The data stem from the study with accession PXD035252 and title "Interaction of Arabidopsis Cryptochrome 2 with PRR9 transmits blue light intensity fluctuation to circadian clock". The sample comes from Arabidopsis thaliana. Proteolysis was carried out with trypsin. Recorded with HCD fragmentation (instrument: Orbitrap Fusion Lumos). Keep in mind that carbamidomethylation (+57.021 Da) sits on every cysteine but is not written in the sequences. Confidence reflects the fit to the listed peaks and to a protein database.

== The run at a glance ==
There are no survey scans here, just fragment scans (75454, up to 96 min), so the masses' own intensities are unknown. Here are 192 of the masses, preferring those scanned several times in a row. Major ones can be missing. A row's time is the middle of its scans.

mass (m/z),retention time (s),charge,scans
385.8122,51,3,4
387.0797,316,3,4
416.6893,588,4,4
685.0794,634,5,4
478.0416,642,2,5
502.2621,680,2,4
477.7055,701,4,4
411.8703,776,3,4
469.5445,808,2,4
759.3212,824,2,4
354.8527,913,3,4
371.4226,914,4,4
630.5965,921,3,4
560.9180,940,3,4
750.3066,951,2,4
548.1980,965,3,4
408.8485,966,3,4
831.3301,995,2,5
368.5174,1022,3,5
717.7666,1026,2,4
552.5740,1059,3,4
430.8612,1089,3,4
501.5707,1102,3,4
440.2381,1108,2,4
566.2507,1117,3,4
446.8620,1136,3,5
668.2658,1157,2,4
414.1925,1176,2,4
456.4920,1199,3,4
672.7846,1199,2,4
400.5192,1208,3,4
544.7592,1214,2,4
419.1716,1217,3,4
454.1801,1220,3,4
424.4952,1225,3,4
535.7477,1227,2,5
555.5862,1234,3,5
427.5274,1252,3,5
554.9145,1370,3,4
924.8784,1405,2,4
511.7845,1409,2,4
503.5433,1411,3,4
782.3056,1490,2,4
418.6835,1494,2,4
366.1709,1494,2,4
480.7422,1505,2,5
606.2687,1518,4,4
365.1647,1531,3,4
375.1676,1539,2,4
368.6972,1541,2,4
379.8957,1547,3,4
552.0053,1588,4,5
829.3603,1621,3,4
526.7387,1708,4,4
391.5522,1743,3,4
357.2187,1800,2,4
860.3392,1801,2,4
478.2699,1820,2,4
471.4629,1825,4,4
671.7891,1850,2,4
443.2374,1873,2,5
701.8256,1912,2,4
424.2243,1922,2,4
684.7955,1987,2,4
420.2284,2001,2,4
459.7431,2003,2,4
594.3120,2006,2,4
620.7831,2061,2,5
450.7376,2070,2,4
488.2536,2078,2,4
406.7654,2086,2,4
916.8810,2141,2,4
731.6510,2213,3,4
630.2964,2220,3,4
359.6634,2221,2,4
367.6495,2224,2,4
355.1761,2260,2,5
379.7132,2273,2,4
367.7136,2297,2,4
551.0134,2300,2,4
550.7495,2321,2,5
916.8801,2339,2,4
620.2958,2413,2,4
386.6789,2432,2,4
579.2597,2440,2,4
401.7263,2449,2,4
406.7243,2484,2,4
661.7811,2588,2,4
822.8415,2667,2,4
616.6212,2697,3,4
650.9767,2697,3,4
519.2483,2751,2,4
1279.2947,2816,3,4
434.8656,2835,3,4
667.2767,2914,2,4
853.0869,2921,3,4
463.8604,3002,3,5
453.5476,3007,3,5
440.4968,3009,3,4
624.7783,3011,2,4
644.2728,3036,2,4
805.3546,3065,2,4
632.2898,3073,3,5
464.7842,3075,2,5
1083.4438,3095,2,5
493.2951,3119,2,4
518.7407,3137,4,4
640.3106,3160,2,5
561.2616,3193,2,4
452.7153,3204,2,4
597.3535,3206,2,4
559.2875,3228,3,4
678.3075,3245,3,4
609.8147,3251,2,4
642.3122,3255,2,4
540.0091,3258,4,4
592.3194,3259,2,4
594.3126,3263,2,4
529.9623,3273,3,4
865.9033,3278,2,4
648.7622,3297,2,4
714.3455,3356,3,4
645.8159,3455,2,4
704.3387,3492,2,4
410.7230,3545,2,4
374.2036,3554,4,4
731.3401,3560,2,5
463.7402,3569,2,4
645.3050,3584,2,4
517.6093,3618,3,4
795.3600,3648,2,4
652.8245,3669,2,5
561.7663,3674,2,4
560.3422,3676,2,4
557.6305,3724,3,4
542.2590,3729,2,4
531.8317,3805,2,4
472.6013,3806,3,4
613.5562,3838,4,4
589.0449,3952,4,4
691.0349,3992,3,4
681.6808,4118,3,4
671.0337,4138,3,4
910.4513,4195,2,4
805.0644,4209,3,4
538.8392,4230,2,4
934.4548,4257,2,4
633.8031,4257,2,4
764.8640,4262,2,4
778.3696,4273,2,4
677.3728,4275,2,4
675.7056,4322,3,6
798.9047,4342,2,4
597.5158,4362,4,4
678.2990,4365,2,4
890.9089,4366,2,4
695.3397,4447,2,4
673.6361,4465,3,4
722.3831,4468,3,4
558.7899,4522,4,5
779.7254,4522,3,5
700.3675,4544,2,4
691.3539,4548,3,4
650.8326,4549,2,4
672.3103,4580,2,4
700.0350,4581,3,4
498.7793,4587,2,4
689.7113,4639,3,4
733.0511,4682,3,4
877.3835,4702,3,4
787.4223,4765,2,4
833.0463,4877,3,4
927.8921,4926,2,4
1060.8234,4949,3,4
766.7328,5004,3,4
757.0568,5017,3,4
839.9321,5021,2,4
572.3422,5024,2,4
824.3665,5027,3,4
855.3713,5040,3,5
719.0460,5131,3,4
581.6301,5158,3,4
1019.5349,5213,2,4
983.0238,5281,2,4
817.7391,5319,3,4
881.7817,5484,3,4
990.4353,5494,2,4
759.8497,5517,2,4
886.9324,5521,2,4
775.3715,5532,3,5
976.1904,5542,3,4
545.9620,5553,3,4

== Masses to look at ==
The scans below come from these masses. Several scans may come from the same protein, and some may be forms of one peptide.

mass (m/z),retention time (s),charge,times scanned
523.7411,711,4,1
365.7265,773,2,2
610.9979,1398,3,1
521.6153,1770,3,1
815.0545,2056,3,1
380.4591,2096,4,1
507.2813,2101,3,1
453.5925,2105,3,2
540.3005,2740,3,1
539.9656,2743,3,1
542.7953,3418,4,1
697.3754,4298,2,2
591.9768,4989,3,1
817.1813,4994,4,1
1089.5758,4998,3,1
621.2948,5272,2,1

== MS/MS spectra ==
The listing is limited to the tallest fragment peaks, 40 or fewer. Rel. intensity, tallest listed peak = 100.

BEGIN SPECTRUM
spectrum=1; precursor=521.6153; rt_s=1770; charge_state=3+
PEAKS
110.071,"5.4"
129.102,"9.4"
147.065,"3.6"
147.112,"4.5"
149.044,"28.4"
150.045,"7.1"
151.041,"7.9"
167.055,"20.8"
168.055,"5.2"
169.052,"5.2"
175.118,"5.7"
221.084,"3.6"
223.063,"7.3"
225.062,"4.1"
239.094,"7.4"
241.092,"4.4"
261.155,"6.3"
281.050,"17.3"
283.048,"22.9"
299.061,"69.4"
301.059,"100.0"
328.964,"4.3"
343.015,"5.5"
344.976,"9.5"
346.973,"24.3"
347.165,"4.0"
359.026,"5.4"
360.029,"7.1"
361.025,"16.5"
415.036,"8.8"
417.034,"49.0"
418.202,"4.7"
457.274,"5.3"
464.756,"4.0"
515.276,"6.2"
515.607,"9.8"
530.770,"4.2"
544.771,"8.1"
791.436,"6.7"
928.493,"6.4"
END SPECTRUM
ID: QAEIRPLHCPVNK at M+1
ID confidence: weak
Source protein: GBF-interacting protein 1 N-terminal domain-containing protein (Q9LVK1), if the peptide is right
Assignments: 110.071: Imm-H, 129.102: y_1-H2O, 147.112: y_1, 261.155: y_2, 457.274: y_4, 464.756: b_8-NH3^2+, 515.276: p-H2O^3+, 515.607: p-NH3^3+, 544.771: b_9-NH3^2+, 791.436: b_7-NH3, 928.493: b_8-NH3

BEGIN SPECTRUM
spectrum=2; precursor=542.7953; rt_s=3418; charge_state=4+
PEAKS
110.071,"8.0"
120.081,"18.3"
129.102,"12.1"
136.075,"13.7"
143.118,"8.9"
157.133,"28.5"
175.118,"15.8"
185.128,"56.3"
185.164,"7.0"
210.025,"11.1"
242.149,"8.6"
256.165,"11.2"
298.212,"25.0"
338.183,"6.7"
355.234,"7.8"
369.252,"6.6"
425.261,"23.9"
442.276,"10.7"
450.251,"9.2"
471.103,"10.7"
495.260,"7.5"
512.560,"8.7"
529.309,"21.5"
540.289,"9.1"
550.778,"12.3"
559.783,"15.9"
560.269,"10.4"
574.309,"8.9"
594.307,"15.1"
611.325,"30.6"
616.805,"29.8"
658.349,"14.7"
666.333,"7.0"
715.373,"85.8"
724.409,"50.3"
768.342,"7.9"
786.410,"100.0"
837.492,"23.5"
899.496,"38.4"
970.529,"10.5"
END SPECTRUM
ID: LSHVHISESQNVIIADHIR
ID confidence: very strong
Source protein: GBF-interacting protein 1 N-terminal domain-containing protein (Q9LVK1)
Assignments: 110.071: Imm-H, 175.118: y_1, 338.183: b_3, 425.261: y_3, 540.289: y_4, 550.778: b_10-H2O^2+, 559.783: b_10^2+, 574.309: b_5, 611.325: y_5, 616.805: b_11^2+, 666.333: b_12^2+, 724.409: y_6, 837.492: y_7
Probable co-eluting peptide: LAIAGESGPLR, charge 2, m/z 542.31; its peaks: 185.128: b_2, 298.212: b_3, 369.252: b_4, 442.276: y_4, 529.309: y_5, 658.349: y_6, 715.373: y_7, 786.410: y_8, 899.496: y_9, 970.529: y_10

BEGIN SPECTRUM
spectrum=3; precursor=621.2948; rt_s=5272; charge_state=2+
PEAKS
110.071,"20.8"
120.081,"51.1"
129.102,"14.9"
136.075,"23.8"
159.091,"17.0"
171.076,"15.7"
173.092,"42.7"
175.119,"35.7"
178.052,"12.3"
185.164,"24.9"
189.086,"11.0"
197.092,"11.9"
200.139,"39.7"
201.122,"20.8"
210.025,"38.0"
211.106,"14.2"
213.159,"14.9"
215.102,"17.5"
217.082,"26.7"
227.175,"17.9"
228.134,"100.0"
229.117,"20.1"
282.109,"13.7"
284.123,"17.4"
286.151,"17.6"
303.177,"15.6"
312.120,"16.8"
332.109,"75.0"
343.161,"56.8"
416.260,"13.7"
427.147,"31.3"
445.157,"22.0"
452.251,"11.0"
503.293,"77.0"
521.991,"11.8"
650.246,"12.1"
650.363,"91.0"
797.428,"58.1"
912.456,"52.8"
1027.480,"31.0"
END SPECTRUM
ID: [Acetyl]-ATDDFFSLQR
ID confidence: very strong
Source protein: UPF0725 protein At1g23960 (At1g23960, Q8RXM6)
Assignments: 120.081: Imm-F, 175.119: y_1, 189.086: TD-CO internal, 197.092: b_2-H2O, 201.122: SL internal, 215.102: b_2, 217.082: TD internal, 286.151: y_2-NH3, 303.177: y_2, 312.120: b_3-H2O, 332.109: TDD internal, 416.260: y_3, 427.147: b_4-H2O, 445.157: b_4, 503.293: y_4, 650.363: y_5, 797.428: y_6, 912.456: y_7, 1027.480: y_8

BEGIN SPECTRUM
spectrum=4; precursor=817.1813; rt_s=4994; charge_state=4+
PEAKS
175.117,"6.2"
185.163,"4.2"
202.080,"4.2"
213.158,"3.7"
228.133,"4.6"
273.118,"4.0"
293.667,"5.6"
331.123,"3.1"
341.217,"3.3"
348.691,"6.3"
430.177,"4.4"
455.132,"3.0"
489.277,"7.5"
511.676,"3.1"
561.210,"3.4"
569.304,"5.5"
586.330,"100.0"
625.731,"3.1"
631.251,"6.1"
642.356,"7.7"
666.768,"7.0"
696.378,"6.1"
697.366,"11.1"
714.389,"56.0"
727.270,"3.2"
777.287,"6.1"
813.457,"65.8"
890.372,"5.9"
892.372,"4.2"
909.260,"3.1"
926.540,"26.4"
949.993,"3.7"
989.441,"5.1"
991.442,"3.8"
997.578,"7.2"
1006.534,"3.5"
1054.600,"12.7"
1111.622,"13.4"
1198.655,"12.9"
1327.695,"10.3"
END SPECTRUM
ID: ELGGVTLPSTNSVLGVYSSSKDPVHVPSPVSR
ID confidence: weak
Source protein: GBF-interacting protein 1 N-terminal domain-containing protein (Q9LVK1), if the peptide is right
Assignments: 175.117: y_1, 489.277: y_9^2+, 642.356: y_6

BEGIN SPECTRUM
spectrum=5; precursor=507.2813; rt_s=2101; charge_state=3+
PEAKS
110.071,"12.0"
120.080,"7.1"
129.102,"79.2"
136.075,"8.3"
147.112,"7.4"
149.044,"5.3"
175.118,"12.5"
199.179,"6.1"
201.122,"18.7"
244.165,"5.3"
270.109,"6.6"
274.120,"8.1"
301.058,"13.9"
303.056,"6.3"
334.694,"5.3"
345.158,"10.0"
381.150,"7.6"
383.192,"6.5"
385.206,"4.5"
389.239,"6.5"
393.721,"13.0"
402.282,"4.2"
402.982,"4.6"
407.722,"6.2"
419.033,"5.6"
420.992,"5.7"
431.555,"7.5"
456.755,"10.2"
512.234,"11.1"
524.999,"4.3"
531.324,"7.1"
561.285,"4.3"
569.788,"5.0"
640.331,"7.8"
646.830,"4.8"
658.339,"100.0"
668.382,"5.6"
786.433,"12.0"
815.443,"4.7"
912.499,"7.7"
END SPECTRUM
ID: LIHQDPFHEVKR at M+1
ID confidence: strong
Source protein: GBF-interacting protein 1 N-terminal domain-containing protein (Q9LVK1)
Assignments: 110.071: Imm-H, 120.080: Imm-F, 175.118: y_1, 199.179: a_2, 334.694: y_5^2+, 402.282: y_3, 431.555: y_10^3+, 456.755: y_7^2+, 531.324: y_4, 569.788: y_9-NH3^2+, 646.830: y_10^2+, 668.382: y_5, 815.443: y_6, 912.499: y_7

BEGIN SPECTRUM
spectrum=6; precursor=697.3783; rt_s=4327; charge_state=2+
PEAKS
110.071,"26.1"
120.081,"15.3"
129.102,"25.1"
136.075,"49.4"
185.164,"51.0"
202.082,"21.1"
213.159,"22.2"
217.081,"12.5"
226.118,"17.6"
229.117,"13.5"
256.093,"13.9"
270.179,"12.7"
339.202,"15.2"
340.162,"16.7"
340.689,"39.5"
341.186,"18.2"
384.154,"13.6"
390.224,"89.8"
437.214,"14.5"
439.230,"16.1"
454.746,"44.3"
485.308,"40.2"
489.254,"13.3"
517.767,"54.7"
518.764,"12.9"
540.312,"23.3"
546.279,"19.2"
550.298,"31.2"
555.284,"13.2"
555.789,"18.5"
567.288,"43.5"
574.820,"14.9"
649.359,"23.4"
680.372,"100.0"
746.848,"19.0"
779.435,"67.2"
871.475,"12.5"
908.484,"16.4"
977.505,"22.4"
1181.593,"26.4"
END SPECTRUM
ID: VIGFYNNTPQLK
ID confidence: strong
Source protein: Jasmonoyl--L-amino acid synthetase JAR1 (JAR1, Q9SKE2)
Assignments: 120.081: Imm-F, 129.102: y_1-H2O, 136.075: Imm-Y, 185.164: a_2, 213.159: b_2, 270.179: b_3, 339.202: PQL internal, 485.308: y_4, 489.254: y_8^2+, 977.505: y_8, 1181.593: y_10

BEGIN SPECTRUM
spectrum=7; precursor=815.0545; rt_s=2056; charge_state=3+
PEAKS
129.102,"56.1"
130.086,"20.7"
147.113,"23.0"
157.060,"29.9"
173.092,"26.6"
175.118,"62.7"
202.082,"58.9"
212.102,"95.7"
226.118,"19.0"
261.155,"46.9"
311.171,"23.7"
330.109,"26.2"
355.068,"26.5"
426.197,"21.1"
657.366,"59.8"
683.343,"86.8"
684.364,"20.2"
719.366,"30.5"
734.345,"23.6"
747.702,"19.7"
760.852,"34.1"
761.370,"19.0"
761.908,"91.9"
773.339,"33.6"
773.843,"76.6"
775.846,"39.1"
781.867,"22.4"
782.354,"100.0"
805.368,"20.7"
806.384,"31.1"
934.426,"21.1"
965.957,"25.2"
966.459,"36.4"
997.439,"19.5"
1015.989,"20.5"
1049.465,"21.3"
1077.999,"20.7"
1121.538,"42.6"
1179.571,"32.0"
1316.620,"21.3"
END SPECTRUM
ID: SNPNVDEELKHSSAQSSGSNINK at M+1
ID confidence: strong
Other candidates: SNPN[Deamidated]VDEELKHSSAQSSGSNINK, very weak
Source protein: GBF-interacting protein 1 N-terminal domain-containing protein (Q9LVK1)
Assignments (best match): 129.102: y_1-H2O, 130.086: y_1-NH3, 147.113: y_1, 202.082: b_2, 261.155: y_2, 719.366: y_7, 934.426: b_18^2+, 965.957: y_18^2+, 966.459: y_18^2+ 13C, 1179.571: y_12, 1316.620: y_13

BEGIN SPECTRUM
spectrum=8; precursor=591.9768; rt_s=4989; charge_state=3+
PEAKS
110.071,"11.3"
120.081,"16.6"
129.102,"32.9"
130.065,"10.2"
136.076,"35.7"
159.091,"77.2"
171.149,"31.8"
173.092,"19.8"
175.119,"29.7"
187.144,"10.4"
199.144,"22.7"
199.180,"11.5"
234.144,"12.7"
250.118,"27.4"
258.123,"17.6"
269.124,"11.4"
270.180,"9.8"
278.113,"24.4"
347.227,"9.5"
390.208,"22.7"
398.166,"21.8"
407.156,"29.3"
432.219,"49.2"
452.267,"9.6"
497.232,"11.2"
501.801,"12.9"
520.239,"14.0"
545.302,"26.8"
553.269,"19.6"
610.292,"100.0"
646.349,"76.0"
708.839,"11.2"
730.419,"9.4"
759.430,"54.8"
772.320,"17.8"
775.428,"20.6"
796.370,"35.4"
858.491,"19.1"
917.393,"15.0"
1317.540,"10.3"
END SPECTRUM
ID: YGHGIEDVKEWILSK
ID confidence: strong
Source protein: GTPase ERA-like, chloroplastic (At5g66470, Q8VZ74)
Assignments: 110.071: Imm-H, 129.102: y_1-H2O, 136.076: Imm-Y, 159.091: Imm-W, 234.144: y_2, 347.227: y_3, 452.267: y_7^2+, 501.801: y_8^2+, 772.320: b_7, 775.428: y_6

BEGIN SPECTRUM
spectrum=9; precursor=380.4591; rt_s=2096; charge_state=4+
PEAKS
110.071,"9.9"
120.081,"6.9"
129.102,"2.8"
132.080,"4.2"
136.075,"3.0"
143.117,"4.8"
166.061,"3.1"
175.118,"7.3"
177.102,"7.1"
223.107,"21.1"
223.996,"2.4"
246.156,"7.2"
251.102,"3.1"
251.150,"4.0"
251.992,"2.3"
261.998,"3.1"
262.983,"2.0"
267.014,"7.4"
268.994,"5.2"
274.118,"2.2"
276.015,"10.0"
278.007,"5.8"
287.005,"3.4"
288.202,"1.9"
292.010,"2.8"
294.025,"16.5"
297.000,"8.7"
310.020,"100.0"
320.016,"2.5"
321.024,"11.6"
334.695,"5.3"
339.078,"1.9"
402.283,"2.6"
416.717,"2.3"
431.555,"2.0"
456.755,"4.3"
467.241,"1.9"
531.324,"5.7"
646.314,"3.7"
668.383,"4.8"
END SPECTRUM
ID: LIHQDPFHEVKR
ID confidence: very strong
Source protein: GBF-interacting protein 1 N-terminal domain-containing protein (Q9LVK1)
Assignments: 110.071: Imm-H, 120.081: Imm-F, 175.118: y_1, 334.695: y_5^2+, 402.283: y_3, 431.555: y_10^3+, 456.755: y_7^2+, 531.324: y_4, 668.383: y_5

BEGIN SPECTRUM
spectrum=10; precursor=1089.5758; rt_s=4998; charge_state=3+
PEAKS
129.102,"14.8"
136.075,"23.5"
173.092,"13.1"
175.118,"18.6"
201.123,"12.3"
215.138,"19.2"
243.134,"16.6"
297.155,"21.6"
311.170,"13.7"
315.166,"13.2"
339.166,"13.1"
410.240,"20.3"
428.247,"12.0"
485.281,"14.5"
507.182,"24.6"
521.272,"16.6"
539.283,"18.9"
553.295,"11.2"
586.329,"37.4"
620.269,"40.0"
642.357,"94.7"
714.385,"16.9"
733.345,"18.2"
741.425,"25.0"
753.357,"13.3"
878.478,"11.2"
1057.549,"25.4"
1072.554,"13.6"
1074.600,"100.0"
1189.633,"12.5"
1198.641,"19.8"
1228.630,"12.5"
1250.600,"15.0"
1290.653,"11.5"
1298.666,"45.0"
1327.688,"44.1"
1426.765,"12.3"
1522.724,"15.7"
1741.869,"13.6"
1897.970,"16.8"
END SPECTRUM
ID: ELGGVTLPSTNSVLGVYSSSKDPVHVPSPVSR at M+1
ID confidence: strong
Source protein: GBF-interacting protein 1 N-terminal domain-containing protein (Q9LVK1)
Assignments: 136.075: Imm-Y, 175.118: y_1, 201.123: VT internal, 215.138: a_2, 243.134: b_2, 315.166: GGVT internal, 339.166: b_4-H2O, 539.283: b_6-H2O, 642.357: y_6, 741.425: y_7, 878.478: y_8, 1074.600: y_10, 1189.633: y_11, 1298.666: y_25^2+, 1741.869: y_16, 1897.970: y_18

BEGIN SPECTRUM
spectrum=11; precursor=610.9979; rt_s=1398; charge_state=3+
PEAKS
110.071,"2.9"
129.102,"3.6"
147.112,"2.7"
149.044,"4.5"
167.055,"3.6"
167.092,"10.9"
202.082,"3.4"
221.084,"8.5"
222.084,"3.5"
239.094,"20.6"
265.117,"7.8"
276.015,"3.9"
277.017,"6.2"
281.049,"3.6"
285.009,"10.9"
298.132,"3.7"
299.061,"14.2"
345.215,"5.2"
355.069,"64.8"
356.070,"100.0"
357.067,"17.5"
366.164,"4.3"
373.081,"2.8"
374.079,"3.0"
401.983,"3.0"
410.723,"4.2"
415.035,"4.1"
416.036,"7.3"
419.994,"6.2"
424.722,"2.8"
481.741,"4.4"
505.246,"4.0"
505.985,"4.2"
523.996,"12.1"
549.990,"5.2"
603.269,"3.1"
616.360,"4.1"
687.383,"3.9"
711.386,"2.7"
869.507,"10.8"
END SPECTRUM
ID: SNQKPVGHNPGVIGTPTK
ID confidence: strong
Source protein: GBF-interacting protein 1 N-terminal domain-containing protein (Q9LVK1)
Assignments: 110.071: Imm-H, 129.102: y_1-H2O, 147.112: y_1, 202.082: b_2, 345.215: y_3, 424.722: b_8^2+, 481.741: b_9^2+, 616.360: y_6, 687.383: y_14^2+, 711.386: b_7, 869.507: y_9

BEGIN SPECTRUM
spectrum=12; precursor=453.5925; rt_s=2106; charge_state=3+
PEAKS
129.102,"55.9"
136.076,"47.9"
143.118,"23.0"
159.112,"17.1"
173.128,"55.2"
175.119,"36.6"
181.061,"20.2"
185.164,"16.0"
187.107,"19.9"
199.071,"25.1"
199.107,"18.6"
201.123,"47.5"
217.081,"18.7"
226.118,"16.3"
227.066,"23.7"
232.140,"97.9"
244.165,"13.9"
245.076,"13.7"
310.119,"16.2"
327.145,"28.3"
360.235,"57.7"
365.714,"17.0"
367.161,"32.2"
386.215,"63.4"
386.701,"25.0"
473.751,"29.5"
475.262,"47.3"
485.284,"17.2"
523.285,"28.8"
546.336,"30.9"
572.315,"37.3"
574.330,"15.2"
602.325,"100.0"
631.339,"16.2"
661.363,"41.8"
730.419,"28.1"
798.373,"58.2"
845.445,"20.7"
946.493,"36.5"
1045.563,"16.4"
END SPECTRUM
ID: ISIVTDKPQTTR
ID confidence: very strong
Source protein: GTPase ERA-like, chloroplastic (At5g66470, Q8VZ74)
Assignments: 173.128: a_2, 175.119: y_1, 201.123: b_2, 365.714: y_6^2+, 473.751: y_8^2+, 523.285: y_9^2+, 602.325: y_5, 730.419: y_6, 845.445: y_7, 946.493: y_8, 1045.563: y_9

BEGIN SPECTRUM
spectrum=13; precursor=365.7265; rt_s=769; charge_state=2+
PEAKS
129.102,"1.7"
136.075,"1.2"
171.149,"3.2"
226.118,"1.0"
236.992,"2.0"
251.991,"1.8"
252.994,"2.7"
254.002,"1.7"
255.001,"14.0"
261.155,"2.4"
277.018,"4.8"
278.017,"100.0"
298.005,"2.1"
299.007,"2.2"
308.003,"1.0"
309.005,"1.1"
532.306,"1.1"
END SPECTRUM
ID: VVATVNK
ID confidence: strong
Source protein: GBF-interacting protein 1 N-terminal domain-containing protein (Q9LVK1)
Assignments: 129.102: y_1-H2O, 171.149: a_2, 261.155: y_2, 532.306: y_5

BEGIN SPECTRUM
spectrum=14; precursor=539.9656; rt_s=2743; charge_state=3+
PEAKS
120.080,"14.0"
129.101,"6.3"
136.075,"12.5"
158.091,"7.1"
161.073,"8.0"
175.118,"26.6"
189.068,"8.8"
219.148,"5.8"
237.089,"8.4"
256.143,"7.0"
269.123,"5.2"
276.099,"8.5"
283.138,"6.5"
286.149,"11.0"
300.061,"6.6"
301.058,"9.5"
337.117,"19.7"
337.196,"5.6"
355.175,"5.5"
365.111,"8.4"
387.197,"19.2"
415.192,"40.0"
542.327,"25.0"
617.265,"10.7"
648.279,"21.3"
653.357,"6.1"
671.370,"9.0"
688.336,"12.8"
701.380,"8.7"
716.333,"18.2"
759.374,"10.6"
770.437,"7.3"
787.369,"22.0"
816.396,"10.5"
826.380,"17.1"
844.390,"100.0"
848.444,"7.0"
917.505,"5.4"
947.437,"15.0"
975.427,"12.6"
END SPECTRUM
ID: KKEDTVFVEPANIK
ID confidence: strong
Source protein: GBF-interacting protein 1 N-terminal domain-containing protein (Q9LVK1)
Assignments: 120.080: Imm-F, 129.101: b_2^2+, 542.327: y_5, 653.357: y_6-H2O, 671.370: y_6, 701.380: b_6, 770.437: y_7, 848.444: b_7, 917.505: y_8

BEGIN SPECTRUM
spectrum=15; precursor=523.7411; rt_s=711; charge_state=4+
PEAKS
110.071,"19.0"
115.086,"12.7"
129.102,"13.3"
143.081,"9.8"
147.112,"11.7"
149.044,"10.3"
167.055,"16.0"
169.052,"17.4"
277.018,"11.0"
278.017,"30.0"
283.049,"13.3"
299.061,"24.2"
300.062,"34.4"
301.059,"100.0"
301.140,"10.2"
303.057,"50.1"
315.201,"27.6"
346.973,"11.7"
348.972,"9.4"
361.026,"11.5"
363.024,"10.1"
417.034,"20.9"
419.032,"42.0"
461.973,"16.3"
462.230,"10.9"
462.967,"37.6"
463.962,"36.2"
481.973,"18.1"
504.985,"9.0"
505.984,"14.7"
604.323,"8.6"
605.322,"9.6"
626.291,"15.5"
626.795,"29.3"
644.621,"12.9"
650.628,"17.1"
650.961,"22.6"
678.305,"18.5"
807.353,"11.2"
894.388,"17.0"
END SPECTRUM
ID: AAGAHRPVDADHSETDTEGR
ID confidence: strong
Source protein: Trafficking protein particle complex II-specific subunit 130 homolog (TRS130, F4K0C4)
Assignments: 110.071: Imm-H, 115.086: a_2, 143.081: b_2, 462.230: y_4, 505.984: y_19^4+, 650.628: y_18^3+, 650.961: y_18^3+ 13C, 678.305: y_6, 807.353: y_7, 894.388: y_8

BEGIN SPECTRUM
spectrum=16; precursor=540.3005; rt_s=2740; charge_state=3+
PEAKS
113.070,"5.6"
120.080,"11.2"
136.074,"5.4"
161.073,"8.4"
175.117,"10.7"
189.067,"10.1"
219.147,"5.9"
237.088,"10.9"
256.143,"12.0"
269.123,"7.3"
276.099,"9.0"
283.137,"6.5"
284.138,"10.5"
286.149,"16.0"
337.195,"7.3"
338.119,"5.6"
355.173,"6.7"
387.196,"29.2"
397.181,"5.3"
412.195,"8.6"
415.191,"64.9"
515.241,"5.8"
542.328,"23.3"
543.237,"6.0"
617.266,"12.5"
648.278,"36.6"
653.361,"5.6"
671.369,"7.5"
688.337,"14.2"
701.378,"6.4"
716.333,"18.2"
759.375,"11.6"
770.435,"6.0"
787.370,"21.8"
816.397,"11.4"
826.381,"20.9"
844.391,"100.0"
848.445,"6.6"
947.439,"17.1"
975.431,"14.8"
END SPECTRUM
ID: KKEDTVFVEPANIK at M+1
ID confidence: strong
Source protein: GBF-interacting protein 1 N-terminal domain-containing protein (Q9LVK1)
Assignments: 120.080: Imm-F, 542.328: y_5, 653.361: y_6-H2O, 671.369: y_6, 701.378: b_6, 770.435: y_7, 848.445: b_7

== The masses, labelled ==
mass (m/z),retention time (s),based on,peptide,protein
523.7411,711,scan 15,AAGAHRPVDADHSETDTEGR,TRS130
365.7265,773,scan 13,VVATVNK,GBF-interacting protein 1 N-terminal domain-containing protein (Q9LVK1)
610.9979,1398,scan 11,SNQKPVGHNPGVIGTPTK,GBF-interacting protein 1 N-terminal domain-containing protein (Q9LVK1)
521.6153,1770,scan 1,QAEIRPLHCPVNK at M+1 (uncertain),"GBF-interacting protein 1 N-terminal domain-containing protein (Q9LVK1), if the peptide is right"
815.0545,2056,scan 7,SNPNVDEELKHSSAQSSGSNINK at M+1,GBF-interacting protein 1 N-terminal domain-containing protein (Q9LVK1)
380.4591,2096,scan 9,LIHQDPFHEVKR,GBF-interacting protein 1 N-terminal domain-containing protein (Q9LVK1)
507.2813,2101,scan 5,LIHQDPFHEVKR at M+1,GBF-interacting protein 1 N-terminal domain-containing protein (Q9LVK1)
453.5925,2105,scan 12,ISIVTDKPQTTR,At5g66470
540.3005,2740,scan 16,KKEDTVFVEPANIK at M+1,GBF-interacting protein 1 N-terminal domain-containing protein (Q9LVK1)
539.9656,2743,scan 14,KKEDTVFVEPANIK,GBF-interacting protein 1 N-terminal domain-containing protein (Q9LVK1)
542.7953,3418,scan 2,LSHVHISESQNVIIADHIR,GBF-interacting protein 1 N-terminal domain-containing protein (Q9LVK1)
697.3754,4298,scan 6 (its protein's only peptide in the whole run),VIGFYNNTPQLK,JAR1 (rests on one peptide)
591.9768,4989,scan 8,YGHGIEDVKEWILSK,At5g66470
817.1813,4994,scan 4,ELGGVTLPSTNSVLGVYSSSKDPVHVPSPVSR (uncertain),"GBF-interacting protein 1 N-terminal domain-containing protein (Q9LVK1), if the peptide is right"
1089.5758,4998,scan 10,ELGGVTLPSTNSVLGVYSSSKDPVHVPSPVSR at M+1,GBF-interacting protein 1 N-terminal domain-containing protein (Q9LVK1)
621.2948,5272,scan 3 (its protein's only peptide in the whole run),[Acetyl]-ATDDFFSLQR,At1g23960 (rests on one peptide)

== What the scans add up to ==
- Scans 2, 5, 7, 9, 10, 11, 13, 14 and 16: 7 peptides of GBF-interacting protein 1 N-terminal domain-containing protein (Q9LVK1). These scans cover residues 56-67, 72-85, 145-174, 219-250, 363-380 and 404-422 of its 870 residues. Scans 1 and 4 may belong here too.
- Scans 8 and 12: 2 peptides of GTPase ERA-like, chloroplastic (At5g66470, Q8VZ74). These scans cover residues 154-165 and 281-295 of its 427 residues.